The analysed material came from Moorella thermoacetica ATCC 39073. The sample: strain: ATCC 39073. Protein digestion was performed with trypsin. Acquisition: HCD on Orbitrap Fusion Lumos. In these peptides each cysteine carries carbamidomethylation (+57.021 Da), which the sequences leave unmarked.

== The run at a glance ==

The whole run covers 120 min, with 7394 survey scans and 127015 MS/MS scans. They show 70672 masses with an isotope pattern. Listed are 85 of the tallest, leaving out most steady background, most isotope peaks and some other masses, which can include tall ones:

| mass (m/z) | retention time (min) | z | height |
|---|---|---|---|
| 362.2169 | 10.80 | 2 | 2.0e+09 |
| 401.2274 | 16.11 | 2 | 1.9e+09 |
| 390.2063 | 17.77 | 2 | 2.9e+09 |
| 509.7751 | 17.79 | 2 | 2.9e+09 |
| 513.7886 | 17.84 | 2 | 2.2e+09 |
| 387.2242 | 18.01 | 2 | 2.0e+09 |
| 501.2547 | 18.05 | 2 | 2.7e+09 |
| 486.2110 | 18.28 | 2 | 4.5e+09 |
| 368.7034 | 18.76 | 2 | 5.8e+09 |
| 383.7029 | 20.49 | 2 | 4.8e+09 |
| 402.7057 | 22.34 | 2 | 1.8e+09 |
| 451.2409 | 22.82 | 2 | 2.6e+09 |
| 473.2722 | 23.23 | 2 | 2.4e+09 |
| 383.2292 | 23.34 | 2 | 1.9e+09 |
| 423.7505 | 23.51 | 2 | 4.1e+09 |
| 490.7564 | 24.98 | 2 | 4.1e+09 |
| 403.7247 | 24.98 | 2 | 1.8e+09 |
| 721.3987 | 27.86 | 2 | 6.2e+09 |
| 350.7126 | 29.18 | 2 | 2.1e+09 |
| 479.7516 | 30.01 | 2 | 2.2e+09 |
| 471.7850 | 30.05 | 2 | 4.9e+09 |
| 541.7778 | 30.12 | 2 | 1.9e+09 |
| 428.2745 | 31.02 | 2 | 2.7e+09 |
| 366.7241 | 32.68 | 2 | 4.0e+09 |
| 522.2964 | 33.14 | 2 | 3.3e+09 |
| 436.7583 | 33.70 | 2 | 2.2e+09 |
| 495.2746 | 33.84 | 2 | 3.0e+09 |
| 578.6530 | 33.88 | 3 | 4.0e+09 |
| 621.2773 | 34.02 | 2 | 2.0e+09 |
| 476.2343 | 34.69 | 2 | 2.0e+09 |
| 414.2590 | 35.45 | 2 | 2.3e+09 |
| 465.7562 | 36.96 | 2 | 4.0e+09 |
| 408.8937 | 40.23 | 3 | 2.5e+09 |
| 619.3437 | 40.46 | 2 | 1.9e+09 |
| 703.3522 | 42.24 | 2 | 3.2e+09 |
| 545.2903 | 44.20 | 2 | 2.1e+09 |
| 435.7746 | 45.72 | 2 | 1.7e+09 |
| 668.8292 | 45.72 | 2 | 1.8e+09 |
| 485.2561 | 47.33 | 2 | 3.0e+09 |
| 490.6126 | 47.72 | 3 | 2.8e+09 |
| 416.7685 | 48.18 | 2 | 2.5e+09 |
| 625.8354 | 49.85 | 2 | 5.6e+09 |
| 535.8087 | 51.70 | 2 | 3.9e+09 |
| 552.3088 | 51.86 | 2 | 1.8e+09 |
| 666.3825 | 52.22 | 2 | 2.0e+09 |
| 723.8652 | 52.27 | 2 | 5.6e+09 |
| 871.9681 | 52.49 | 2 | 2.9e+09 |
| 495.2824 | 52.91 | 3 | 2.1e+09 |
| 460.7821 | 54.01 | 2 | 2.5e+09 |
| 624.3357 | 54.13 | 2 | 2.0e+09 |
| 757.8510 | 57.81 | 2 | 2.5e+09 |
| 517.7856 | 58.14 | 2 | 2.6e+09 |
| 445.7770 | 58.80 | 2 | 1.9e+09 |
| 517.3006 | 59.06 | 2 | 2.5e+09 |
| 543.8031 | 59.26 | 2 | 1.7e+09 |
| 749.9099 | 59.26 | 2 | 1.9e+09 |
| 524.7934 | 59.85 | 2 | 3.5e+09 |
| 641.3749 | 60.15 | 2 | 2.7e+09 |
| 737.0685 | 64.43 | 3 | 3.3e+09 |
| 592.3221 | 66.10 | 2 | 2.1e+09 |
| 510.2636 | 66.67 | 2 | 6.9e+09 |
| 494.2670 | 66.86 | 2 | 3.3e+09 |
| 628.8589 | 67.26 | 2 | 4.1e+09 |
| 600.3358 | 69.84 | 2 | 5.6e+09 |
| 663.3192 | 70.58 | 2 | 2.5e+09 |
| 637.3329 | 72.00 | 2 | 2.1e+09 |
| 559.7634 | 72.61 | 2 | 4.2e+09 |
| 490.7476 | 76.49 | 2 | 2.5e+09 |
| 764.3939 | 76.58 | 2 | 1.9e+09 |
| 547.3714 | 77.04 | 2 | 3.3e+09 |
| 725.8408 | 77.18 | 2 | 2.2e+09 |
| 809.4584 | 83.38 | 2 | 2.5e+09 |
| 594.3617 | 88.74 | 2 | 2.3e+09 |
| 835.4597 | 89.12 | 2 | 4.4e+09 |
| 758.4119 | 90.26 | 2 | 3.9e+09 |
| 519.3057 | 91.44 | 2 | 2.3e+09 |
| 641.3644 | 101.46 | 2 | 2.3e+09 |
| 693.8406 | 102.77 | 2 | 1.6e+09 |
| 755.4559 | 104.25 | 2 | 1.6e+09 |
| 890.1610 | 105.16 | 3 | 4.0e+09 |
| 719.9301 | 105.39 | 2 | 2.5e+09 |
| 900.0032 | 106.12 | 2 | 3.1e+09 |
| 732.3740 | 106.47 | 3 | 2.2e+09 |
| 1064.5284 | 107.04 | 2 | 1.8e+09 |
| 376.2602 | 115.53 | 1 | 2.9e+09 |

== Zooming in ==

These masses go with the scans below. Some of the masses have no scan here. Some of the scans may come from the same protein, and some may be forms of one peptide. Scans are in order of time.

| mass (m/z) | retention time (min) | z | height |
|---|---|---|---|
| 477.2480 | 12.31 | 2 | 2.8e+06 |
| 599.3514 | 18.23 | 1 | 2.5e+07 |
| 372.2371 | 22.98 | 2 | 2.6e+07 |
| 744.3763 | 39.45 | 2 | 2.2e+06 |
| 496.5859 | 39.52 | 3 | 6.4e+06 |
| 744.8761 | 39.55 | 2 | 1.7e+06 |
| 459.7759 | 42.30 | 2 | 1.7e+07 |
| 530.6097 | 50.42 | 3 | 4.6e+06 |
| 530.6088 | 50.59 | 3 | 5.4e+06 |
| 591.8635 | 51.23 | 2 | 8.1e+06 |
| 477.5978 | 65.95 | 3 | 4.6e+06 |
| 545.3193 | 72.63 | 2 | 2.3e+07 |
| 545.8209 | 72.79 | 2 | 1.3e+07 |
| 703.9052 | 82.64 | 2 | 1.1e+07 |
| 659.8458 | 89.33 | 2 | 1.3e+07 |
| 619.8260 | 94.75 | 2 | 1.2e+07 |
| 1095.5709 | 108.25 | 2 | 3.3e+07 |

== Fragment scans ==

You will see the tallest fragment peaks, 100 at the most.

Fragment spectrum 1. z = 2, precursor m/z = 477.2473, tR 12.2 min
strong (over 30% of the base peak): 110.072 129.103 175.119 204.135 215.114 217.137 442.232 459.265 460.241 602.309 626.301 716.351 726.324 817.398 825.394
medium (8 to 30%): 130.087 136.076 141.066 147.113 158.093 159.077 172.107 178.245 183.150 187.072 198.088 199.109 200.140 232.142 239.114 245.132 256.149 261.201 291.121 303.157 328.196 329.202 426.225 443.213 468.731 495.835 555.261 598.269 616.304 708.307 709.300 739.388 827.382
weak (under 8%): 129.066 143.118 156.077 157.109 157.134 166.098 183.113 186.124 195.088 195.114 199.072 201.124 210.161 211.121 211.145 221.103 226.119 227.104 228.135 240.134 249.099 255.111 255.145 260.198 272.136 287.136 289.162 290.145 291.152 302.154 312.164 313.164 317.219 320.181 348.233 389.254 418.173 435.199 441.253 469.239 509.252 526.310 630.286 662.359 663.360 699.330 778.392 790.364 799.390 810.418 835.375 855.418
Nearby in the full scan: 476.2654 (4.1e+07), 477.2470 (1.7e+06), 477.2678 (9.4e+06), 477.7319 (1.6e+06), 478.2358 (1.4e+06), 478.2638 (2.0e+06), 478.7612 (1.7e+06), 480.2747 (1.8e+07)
Explained peaks: y1 (175.119), y3 (435.199), y4 (598.269), y5 (726.324), y6 (825.394), y1-H2O (157.109), y1-NH3 (158.093), y2-NH3 (287.136), y3-NH3 (418.173), y4-NH3^2+ (291.121), y5-H2O (708.307), y5-NH3 (709.300), b2-H2O (210.161), b2-NH3 (211.145), precursor-NH3^2+ (468.731), immonium Y (136.076)
Proposed peptide: KVQYMER - 95%
From: Ribonuclease R (rnr, Q2RLT1)

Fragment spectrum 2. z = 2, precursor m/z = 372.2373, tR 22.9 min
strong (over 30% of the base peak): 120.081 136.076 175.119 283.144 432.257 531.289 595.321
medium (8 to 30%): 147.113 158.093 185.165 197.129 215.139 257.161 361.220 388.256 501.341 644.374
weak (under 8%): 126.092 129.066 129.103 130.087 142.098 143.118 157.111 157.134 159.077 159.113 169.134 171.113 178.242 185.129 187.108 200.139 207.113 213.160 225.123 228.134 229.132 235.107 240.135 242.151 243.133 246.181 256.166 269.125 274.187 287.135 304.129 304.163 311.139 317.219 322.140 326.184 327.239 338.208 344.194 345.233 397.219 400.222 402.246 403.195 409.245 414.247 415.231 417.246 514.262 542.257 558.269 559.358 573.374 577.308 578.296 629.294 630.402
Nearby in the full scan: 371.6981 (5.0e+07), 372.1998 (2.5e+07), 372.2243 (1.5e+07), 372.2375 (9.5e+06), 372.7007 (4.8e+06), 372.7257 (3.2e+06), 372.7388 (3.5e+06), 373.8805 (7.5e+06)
Explained peaks: y1 (147.113), y2 (246.181), y3 (317.219), y4 (388.256), y5 (501.341), b2 (243.133), y1-H2O (129.103), y1-NH3 (130.087), b2-H2O (225.123), b3-H2O (338.208), b4-H2O (409.245), a2 (215.139)
Proposed peptide: EIIAAVK - 40%; EILAAVK - 40%; something unlisted - 20%
The I/L forms fit the peaks equally well.
From: Ribonuclease R (rnr, Q2RLT1), if the peptide is right

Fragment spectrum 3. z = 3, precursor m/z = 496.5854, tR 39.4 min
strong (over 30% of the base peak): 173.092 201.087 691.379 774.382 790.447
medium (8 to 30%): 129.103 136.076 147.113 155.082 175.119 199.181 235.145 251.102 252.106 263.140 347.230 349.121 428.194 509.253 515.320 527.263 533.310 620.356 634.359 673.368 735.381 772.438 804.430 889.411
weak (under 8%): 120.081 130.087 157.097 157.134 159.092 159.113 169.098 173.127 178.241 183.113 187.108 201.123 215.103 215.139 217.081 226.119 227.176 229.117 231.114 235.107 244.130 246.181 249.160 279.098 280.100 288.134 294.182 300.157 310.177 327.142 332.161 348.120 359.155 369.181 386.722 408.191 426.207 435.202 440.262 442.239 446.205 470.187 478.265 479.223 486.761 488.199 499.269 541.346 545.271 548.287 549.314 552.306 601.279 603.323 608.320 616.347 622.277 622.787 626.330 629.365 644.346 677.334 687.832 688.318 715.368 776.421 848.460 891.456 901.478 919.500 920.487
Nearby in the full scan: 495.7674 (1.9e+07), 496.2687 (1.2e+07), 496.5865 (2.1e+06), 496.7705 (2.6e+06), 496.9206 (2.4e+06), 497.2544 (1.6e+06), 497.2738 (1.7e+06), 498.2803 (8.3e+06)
Explained peaks: y1 (175.119), y3 (435.202), y4 (548.287), y5 (677.334), y6 (774.382), y7 (889.411), y8^2+ (509.253), y11^2+ (687.832), b2 (227.176), a2 (199.181)
Proposed peptide: ILEDKDPELMER - 90%
From: Ribonuclease R (rnr, Q2RLT1)

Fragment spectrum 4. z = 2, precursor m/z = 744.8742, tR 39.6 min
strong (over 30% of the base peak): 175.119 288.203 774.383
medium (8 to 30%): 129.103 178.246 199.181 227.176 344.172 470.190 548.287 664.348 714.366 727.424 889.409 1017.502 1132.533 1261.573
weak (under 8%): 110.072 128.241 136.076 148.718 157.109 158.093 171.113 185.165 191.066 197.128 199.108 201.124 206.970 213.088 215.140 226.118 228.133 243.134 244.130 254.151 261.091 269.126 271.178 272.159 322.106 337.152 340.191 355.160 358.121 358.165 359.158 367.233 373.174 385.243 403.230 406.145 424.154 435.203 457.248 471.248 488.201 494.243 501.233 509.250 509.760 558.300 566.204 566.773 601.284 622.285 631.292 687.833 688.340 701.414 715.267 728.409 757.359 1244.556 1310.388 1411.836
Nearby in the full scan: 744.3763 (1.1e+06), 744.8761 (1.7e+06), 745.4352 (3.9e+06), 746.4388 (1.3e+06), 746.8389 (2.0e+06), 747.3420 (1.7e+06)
Explained peaks: y1 (175.119), y3 (435.203), y4 (548.287), y6 (774.383), y7 (889.409), y8 (1017.502), y8^2+ (509.250), y9 (1132.533), y9^2+ (566.773), y10 (1261.573), y10^2+ (631.292), y11^2+ (687.833), b2 (227.176), b4 (471.248), b6 (714.366), y1-H2O (157.109), y1-NH3 (158.093), y6-NH3 (757.359), y10-NH3 (1244.556), y10-H2O^2+ (622.285), a2 (199.181), DP internal (213.088), LE-CO internal (215.140), LE internal (243.134), DK internal (244.130), ME internal (261.091), EDK-H2O internal (355.160), DKD internal (359.158), EDK internal (373.174), EDKD internal (488.201), y11^2+ isotope (688.340)
Proposed peptide: ILEDKDPELMER with an M+1 precursor - 99%
From: Ribonuclease R (rnr, Q2RLT1)

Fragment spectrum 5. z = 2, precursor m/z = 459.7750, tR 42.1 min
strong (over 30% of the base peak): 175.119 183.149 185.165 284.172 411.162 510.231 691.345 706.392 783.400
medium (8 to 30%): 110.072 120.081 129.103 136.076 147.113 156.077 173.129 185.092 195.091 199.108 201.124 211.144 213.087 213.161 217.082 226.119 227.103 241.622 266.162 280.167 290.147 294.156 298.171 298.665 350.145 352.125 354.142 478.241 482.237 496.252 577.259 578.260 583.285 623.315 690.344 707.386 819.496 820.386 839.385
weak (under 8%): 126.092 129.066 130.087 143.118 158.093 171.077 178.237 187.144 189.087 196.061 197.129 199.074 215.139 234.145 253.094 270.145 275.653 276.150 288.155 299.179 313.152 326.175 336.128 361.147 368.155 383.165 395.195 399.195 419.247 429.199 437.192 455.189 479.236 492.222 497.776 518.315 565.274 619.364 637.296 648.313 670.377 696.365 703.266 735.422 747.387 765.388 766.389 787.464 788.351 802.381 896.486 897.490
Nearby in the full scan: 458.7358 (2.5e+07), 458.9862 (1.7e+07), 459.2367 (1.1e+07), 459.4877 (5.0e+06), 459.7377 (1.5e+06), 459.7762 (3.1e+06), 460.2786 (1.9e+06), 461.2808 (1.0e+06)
Explained peaks: y1 (175.119), y3 (419.247), y4 (518.315), y5 (619.364), y6 (706.392), b2 (213.161), y1-NH3 (158.093), a2 (185.165)
Proposed peptide: VISTVMLR - 80%; something unlisted - 20%
From: Ribonuclease R (rnr, Q2RLT1), if the peptide is right
Likely also present: SEHGVITDPISLSPDHK, charge 4, m/z 458.74; its peaks: y1 (147.113), b2 (217.082), y2 (284.172), b3 (354.142), b4 (411.162), y4 (496.252), b5 (510.231), y5 (583.285), b6 (623.315), y7 (783.400), y8 (896.486)

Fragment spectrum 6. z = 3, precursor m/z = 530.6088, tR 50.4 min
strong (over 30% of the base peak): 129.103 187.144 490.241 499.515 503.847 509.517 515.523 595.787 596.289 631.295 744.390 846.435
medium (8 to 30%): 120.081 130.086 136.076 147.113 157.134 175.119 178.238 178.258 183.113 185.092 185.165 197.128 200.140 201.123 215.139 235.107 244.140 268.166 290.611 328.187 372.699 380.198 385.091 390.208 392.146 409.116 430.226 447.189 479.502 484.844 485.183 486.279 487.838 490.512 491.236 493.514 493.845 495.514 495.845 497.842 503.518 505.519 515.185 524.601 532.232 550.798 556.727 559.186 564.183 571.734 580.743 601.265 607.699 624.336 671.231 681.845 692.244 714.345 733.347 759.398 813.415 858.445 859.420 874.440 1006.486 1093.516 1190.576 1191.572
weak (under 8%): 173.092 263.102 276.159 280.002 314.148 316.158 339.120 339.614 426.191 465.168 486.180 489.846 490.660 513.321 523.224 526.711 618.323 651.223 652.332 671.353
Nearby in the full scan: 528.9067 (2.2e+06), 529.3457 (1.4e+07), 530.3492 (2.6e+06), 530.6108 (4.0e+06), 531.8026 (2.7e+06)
Explained peaks: y1 (147.113), y2 (276.159), y5 (631.295), y6 (759.398), y6^2+ (380.198), y7 (858.445), y8^2+ (486.279), y9^2+ (550.798), y10^2+ (624.336), y11^2+ (681.845), y1-H2O (129.103), y1-NH3 (130.086), b5-H2O (601.265), b6-H2O (714.345), b7-H2O (813.415), a2 (200.140), precursor-H2O^3+ (524.601), immonium F (120.081)
Proposed peptide: QVDFELVKPEEEK - 90%
From: Ribonuclease R (rnr, Q2RLT1)

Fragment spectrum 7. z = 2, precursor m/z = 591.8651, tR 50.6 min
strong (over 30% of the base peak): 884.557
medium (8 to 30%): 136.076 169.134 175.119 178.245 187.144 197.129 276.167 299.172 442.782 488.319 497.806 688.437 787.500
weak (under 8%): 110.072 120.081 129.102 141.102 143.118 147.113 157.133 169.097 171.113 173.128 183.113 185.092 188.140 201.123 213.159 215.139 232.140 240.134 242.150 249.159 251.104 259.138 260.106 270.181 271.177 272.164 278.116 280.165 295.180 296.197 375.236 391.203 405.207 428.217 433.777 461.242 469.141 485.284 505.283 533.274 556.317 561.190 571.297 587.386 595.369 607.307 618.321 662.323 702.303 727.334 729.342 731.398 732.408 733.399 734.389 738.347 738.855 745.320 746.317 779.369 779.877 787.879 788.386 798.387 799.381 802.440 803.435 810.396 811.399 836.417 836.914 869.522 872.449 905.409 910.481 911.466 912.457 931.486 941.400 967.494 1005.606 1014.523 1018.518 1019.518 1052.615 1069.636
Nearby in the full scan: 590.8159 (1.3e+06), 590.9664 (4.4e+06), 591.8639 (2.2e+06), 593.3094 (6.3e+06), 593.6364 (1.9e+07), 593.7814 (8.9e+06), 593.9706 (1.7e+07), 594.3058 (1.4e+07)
Explained peaks: y1 (175.119), y2 (276.167), y3 (375.236), y4 (488.319), y5 (587.386), y6 (688.437), y7 (787.500), y8 (884.557), y8^2+ (442.782), y10 (1069.636), b2 (171.113), b3 (299.172), y2-NH3 (259.138), y8-H2O^2+ (433.777), y9-H2O^2+ (497.806), y10-NH3 (1052.615), a2 (143.118), a3 (271.177), PV-CO internal (169.134), VT-CO internal (173.128), VT-H2O internal (183.113), PV internal (197.129), VT internal (201.123), VL internal (213.159)
Proposed peptide: IGQPVTVLVTR - 99%
From: Ribonuclease R (rnr, Q2RLT1)

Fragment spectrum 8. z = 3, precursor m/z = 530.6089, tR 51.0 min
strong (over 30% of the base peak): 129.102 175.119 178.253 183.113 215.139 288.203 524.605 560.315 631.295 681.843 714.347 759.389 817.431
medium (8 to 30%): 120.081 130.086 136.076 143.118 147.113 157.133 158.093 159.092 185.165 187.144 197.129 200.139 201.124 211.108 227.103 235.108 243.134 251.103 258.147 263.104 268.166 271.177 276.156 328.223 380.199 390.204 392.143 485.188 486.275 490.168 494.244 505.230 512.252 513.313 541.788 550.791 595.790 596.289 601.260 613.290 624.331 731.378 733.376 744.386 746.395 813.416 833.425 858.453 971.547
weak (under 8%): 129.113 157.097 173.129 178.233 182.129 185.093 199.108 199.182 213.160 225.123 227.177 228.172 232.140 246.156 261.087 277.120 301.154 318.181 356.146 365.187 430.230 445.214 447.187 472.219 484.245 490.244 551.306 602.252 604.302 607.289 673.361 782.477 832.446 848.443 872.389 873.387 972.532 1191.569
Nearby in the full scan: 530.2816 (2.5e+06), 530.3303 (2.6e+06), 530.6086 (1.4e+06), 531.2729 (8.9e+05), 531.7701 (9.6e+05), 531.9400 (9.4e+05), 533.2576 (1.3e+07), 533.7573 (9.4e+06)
Same precursor as scan 6. Shared peaks include that scan's y5, y6, y6^2+, y7, y8^2+, y9^2+, y10^2+ and y11^2+.
Explained peaks: y1 (147.113), y2 (276.156), y5 (631.295), y6 (759.389), y6^2+ (380.199), y7 (858.453), y8 (971.547), y8^2+ (486.275), y9^2+ (550.791), y10^2+ (624.331), y11^2+ (681.843), y12^2+ (731.378), y1-H2O (129.102), y1-NH3 (130.086), y2-H2O (258.147), y5-H2O (613.290), y9-H2O^2+ (541.788), b2-NH3 (211.108), b4-H2O (472.219), b5-H2O (601.260), b5-NH3 (602.252), b6-H2O (714.347), b7-H2O (813.416), a2 (200.139), precursor-H2O^3+ (524.605), PEE internal (356.146), FEL internal (390.204), DFE internal (392.143), PEEE internal (485.188), DFEL internal (505.230), immonium F (120.081)
Proposed peptide: QVDFELVKPEEEK - 99%
From: Ribonuclease R (rnr, Q2RLT1)

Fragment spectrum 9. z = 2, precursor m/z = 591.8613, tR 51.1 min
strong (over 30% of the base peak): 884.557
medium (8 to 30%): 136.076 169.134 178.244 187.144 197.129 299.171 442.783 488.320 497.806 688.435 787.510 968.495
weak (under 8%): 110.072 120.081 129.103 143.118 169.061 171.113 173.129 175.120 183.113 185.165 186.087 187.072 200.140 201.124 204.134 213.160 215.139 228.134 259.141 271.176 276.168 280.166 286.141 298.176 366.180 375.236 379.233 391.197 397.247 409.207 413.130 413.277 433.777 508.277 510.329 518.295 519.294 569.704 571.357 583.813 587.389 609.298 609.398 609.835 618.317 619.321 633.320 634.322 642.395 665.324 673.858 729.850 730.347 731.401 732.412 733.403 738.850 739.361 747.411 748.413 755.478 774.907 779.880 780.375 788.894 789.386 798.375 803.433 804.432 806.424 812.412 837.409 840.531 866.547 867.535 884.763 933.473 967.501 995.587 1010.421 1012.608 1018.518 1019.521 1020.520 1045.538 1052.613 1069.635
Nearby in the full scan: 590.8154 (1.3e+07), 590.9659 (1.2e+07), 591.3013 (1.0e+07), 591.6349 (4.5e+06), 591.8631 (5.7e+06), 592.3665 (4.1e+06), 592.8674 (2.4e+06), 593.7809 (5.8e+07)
Same precursor as scan 7 and at about the same time. Shared peaks include that scan's y3, y4, y5, y6, y7, y8, y8^2+ and y10.
Explained peaks: y1 (175.120), y2 (276.168), y3 (375.236), y4 (488.320), y5 (587.389), y6 (688.435), y7 (787.510), y8 (884.557), y8^2+ (442.783), y9 (1012.608), y10 (1069.635), b2 (171.113), b3 (299.171), y2-NH3 (259.141), y8-H2O (866.547), y8-NH3 (867.535), y8-H2O^2+ (433.777), y9-NH3 (995.587), y9-H2O^2+ (497.806), y10-NH3 (1052.613), a2 (143.118), a3 (271.176), PV-CO internal (169.134), VT-CO internal (173.129), VT-H2O internal (183.113), VL-CO internal (185.165), GQ internal (186.087), PV internal (197.129), VT internal (201.124), VL internal (213.160), PVT-H2O internal (280.166), PVT internal (298.176), PVTV internal (397.247), VTVL internal (413.277), PVTVL internal (510.329), PVTVLV internal (609.398)
Proposed peptide: IGQPVTVLVTR - 90%
From: Ribonuclease R (rnr, Q2RLT1)

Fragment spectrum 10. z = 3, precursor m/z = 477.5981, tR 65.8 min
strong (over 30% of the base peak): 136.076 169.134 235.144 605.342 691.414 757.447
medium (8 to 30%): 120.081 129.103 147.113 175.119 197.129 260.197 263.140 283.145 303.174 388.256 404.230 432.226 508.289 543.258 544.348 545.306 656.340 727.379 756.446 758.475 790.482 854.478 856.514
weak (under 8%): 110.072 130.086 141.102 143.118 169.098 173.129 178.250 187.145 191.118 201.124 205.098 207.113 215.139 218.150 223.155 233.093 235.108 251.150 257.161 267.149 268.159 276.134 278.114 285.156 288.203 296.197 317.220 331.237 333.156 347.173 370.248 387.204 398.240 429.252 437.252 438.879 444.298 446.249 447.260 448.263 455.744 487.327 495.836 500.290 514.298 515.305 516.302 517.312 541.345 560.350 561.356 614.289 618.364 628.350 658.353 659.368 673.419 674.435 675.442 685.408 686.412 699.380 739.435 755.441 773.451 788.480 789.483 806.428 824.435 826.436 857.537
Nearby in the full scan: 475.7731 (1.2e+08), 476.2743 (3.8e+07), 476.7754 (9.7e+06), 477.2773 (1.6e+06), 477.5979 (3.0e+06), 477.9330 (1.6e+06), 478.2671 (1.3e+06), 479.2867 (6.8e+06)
Explained peaks: y1 (175.119), y3 (437.252), y4 (508.289), y5 (605.342), y5^2+ (303.174), b2 (251.150), b4 (543.258), b5 (656.340), b6 (727.379), y9-H2O^2+ (500.290), a2 (223.155), a5 (628.350), a6 (699.380), immonium H (110.072), immonium Y (136.076)
Proposed peptide: HLYELAVPAVYR - 99%
From: Ribonuclease R (rnr, Q2RLT1)

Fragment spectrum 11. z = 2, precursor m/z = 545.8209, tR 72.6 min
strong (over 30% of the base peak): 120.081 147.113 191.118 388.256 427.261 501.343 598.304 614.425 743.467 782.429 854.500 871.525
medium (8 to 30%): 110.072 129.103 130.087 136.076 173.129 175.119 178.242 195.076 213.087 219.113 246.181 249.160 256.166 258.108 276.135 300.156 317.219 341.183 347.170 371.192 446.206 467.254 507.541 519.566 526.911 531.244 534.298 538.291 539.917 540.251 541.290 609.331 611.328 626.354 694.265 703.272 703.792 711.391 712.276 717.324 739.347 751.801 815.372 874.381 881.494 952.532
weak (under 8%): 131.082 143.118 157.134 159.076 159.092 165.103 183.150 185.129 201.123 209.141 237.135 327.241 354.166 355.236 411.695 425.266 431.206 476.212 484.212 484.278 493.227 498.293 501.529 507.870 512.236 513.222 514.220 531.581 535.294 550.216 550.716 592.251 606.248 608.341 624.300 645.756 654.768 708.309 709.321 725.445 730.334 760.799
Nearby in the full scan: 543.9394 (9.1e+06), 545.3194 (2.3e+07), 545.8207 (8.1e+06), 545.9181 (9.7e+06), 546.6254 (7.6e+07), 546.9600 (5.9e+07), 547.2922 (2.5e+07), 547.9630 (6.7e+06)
Explained peaks: y1 (147.113), y2 (246.181), y3 (317.219), y4 (388.256), y5 (501.343), y6 (614.425), y7 (743.467), y8 (871.525), b2 (219.113), b3 (347.170), b4 (476.212), y1-H2O (129.103), y1-NH3 (130.087), y8-NH3 (854.500), y8-H2O^2+ (427.261), a2 (191.118), LA-CO internal (157.134), LA internal (185.129), LAA internal (256.166), QE internal (258.108), FQ internal (276.135), LAAV internal (355.236), QEI internal (371.192), QEIL internal (484.278), immonium F (120.081)
Proposed peptide: AFQEILAAVK with an M+1 precursor - 99%
From: Ribonuclease R (rnr, Q2RLT1)

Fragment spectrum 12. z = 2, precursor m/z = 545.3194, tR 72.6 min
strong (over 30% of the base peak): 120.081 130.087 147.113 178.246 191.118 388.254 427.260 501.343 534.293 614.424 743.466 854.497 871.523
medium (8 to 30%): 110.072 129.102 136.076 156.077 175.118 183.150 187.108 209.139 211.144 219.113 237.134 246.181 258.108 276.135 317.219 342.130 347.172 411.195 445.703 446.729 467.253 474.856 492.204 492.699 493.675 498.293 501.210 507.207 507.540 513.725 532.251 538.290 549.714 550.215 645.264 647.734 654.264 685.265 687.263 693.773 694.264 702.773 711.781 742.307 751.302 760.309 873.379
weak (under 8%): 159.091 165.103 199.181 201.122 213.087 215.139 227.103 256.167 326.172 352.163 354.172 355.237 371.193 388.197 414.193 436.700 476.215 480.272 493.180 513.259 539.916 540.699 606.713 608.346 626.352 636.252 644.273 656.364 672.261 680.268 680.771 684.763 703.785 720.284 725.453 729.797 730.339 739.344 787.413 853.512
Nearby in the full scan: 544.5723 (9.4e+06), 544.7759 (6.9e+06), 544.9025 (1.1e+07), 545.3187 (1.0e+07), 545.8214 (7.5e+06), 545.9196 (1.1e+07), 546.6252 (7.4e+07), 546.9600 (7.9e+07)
Explained peaks: y1 (147.113), y2 (246.181), y3 (317.219), y4 (388.254), y5 (501.343), y6 (614.424), y7 (743.466), y8 (871.523), b2 (219.113), b3 (347.172), b4 (476.215), y1-H2O (129.102), y1-NH3 (130.087), y7-H2O (725.453), y8-H2O (853.512), y8-NH3 (854.497), y8-H2O^2+ (427.260), a2 (191.118), LAA internal (256.167), LAAV internal (355.237), QEI internal (371.193), immonium F (120.081)
Proposed peptide: AFQEILAAVK - 99%
From: Ribonuclease R (rnr, Q2RLT1)

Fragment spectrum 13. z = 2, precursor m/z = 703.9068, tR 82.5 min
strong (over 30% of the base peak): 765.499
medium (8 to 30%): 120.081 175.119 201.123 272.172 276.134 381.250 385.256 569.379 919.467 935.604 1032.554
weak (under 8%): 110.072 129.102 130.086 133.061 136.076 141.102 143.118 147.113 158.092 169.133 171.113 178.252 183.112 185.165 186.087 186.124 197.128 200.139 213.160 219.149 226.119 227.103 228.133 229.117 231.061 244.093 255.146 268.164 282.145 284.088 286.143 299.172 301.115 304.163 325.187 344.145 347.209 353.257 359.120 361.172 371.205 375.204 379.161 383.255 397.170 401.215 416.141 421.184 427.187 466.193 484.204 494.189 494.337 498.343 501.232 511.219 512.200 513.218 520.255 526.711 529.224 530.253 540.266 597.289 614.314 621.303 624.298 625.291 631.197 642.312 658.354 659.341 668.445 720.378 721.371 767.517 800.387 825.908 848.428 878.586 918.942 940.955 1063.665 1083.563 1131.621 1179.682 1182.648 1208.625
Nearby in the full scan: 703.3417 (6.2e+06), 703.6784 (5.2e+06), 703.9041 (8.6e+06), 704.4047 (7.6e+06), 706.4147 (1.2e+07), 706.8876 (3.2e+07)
Explained peaks: y1 (175.119), y2 (272.172), y3 (385.256), y4 (498.343), y5 (569.379), y6 (668.445), y7 (765.499), y7^2+ (383.255), y8 (878.586), y9 (935.604), y10 (1063.665), b2 (229.117), b3 (344.145), b5 (529.224), b6 (642.312), y1-NH3 (158.092), y2-NH3 (255.146), b5-H2O (511.219), b5-NH3 (512.200), b6-H2O (624.298), b6-NH3 (625.291), a2 (201.123), a5 (501.232), a6 (614.314), GL-CO internal (143.118), PV-CO internal (169.133), GL internal (171.113), QG internal (186.087), PV internal (197.128), DD internal (231.061), DQ internal (244.093), GLP internal (268.164), QGL internal (299.172), DQG internal (301.115), DDQ internal (359.120), LPVA internal (381.250), DDQG internal (416.141), PVAII internal (494.337)
Proposed peptide: LDDQGLPVAIIPR - 99%
From: Ribonuclease R (rnr, Q2RLT1)
Likely also present: AGFVIAQVTVMDR, charge 2, m/z 703.88; its peaks: b3 (276.134), b4 (375.204), y3 (421.184), y4 (520.255), y5 (621.303), y7 (848.428), y8 (919.467), y9 (1032.554), y10 (1131.621)

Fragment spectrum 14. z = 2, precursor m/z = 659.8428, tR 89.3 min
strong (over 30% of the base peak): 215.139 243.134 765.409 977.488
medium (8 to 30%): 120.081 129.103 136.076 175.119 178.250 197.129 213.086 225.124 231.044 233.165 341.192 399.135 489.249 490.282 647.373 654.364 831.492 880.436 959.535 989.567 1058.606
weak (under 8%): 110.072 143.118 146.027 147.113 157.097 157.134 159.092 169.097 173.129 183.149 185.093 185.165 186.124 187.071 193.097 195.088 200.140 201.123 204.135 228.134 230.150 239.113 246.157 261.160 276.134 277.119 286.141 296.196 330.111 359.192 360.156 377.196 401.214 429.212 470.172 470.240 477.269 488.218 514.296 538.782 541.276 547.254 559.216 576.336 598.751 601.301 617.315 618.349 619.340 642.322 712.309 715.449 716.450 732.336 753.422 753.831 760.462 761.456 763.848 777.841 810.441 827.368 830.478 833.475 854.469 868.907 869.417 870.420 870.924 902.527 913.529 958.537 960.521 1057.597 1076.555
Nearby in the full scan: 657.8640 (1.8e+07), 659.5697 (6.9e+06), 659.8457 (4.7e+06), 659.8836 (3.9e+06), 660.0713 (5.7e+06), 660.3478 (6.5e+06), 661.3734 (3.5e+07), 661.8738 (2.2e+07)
Explained peaks: y1 (175.119), y2 (246.157), y3 (377.196), y4 (490.282), y6 (765.409), y7 (880.436), y8 (977.488), y8^2+ (489.249), y9 (1076.555), y9^2+ (538.782), b2 (243.134), b2-H2O (225.124), a2 (215.139), PD-CO internal (185.093), VP internal (197.129), PD internal (213.086), FQ internal (276.134), PDF internal (360.156), PDFQ internal (488.218), PDFQL internal (601.301), PDFQLM internal (732.336), immonium F (120.081)
Proposed peptide: ELVPDFQLMAR - 99%
From: Ribonuclease R (rnr, Q2RLT1)
Likely also present: FLVGADGALSLVR, charge 2, m/z 659.38; its peaks: b2 (261.160), y7 (715.449), y8 (830.478), y10 (958.537), y11 (1057.597)

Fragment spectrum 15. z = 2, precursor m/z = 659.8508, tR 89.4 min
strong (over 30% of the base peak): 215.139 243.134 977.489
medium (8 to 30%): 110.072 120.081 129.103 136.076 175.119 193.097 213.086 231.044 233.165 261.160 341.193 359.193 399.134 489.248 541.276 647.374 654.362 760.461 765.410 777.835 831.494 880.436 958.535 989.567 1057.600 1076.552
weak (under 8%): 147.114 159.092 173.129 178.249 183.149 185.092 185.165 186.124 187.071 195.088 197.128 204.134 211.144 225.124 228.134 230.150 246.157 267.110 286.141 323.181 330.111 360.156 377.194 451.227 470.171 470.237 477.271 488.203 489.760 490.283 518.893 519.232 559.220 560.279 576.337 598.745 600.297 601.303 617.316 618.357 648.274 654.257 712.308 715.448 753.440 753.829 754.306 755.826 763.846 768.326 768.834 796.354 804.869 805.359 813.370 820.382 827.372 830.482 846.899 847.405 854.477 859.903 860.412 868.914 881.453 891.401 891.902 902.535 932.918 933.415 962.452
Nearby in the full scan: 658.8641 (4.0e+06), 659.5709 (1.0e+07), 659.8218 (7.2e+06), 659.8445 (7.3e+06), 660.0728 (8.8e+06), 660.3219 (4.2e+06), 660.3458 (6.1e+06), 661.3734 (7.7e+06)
The same precursor as scan 14 and at about the same time. The peaks in common include that scan's y2, y3, y4, y6, y7, y8, y8^2+ and y9.
Explained peaks: y1 (175.119), y2 (246.157), y3 (377.194), y4 (490.283), y6 (765.410), y7 (880.436), y8 (977.489), y8^2+ (489.248), y9 (1076.552), b2 (243.134), b2-H2O (225.124), a2 (215.139), PDF internal (360.156), PDFQL internal (601.303), immonium F (120.081)
Proposed peptide: ELVPDFQLMAR - 90%
From: Ribonuclease R (rnr, Q2RLT1)

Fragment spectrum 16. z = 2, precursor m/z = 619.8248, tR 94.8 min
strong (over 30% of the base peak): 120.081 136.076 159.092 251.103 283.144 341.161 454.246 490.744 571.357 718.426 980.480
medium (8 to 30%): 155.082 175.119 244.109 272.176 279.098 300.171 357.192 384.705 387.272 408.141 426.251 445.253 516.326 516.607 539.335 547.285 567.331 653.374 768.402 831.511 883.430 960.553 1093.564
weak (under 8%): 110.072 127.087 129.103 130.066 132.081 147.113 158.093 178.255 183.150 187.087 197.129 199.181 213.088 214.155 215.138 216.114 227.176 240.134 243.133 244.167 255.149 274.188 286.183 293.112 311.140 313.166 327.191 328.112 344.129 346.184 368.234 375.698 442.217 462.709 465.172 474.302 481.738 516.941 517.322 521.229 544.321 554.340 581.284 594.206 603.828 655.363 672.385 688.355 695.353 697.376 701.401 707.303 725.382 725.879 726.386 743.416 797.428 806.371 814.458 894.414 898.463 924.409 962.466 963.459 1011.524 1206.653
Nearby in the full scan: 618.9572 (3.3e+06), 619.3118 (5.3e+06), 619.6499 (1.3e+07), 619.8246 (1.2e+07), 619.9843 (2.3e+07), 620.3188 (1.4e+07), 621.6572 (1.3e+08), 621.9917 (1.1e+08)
Explained peaks: y1 (175.119), y3 (387.272), y4 (474.302), y5 (571.357), y5^2+ (286.183), y6 (718.426), y7 (831.511), y8 (960.553), b2 (279.098), b3 (408.141), b4 (521.229), y1-NH3 (158.093), y6-NH3 (701.401), a2 (251.103), immonium F (120.081), immonium Y (136.076)
Proposed peptide: DYELFPSVIR - 99%
From: Ribonuclease R (rnr, Q2RLT1)
Likely also present: FYPGWLLPDDHELVR, charge 3, m/z 619.65; its peaks: y2 (274.188), b2 (311.140), y5 (653.374), y6 (768.402), y7 (883.430), y8 (980.480), y9 (1093.564), y10 (1206.653)

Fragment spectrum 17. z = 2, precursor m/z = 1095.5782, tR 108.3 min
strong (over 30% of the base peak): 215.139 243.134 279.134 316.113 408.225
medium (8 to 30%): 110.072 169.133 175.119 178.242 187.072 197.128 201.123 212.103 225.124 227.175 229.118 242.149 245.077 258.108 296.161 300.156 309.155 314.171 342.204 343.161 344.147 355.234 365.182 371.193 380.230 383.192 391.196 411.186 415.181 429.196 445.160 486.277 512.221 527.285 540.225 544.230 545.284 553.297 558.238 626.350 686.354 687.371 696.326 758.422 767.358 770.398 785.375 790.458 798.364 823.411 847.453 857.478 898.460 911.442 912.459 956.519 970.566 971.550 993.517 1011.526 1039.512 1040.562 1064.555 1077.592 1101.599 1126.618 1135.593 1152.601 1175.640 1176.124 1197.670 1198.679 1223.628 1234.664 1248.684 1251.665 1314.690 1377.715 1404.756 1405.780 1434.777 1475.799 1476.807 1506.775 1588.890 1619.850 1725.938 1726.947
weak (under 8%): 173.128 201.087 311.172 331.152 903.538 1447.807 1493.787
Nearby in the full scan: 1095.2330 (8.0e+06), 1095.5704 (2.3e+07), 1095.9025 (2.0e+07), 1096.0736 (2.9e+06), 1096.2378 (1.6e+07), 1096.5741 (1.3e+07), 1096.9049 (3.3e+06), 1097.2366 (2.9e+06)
Explained peaks: y1 (175.119), y6 (687.371), y7 (758.422), y8 (857.478), y9 (970.566), y10 (1101.599), y11 (1248.684), y12 (1377.715), y13 (1506.775), y14 (1619.850), b2 (201.123), b4-H2O (383.192), b6-H2O (553.297), a2 (173.128)
Proposed peptide: TVAEGIIEEFMIVANEVVAR - 90%
From: Ribonuclease R (rnr, Q2RLT1)

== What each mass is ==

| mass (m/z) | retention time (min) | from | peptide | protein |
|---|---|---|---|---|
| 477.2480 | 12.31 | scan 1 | KVQYMER | rnr |
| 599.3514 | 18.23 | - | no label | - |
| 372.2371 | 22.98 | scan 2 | EIIAAVK (only a guess) | rnr, if the peptide is right |
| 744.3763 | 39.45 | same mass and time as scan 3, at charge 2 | ILEDKDPELMER | rnr |
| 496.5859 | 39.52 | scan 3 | ILEDKDPELMER | rnr |
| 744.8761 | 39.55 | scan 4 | ILEDKDPELMER with an M+1 precursor | rnr |
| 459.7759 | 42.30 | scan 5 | VISTVMLR (uncertain) | rnr, if the peptide is right |
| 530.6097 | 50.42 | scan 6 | QVDFELVKPEEEK | rnr |
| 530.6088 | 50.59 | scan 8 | QVDFELVKPEEEK | rnr |
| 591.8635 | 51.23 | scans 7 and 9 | IGQPVTVLVTR | rnr |
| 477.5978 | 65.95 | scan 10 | HLYELAVPAVYR | rnr |
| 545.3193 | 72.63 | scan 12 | AFQEILAAVK | rnr |
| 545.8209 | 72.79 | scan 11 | AFQEILAAVK with an M+1 precursor | rnr |
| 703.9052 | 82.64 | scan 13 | LDDQGLPVAIIPR | rnr |
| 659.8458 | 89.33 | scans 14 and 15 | ELVPDFQLMAR | rnr |
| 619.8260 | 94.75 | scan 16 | DYELFPSVIR | rnr |
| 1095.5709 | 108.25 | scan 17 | TVAEGIIEEFMIVANEVVAR | rnr |

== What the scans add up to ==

- Scans 1, 3, 4, 6, 7, 8, 9, 10, 11, 12, 13, 14, 15, 16 and 17: 10 peptides of Ribonuclease R (rnr, Q2RLT1). These scans cover residues 348-357, 370-381, 384-394, 420-432, 435-466, 502-511, 613-619, 679-689 and 696-708 of its 770 residues. Scans 2 and 5 may belong here too.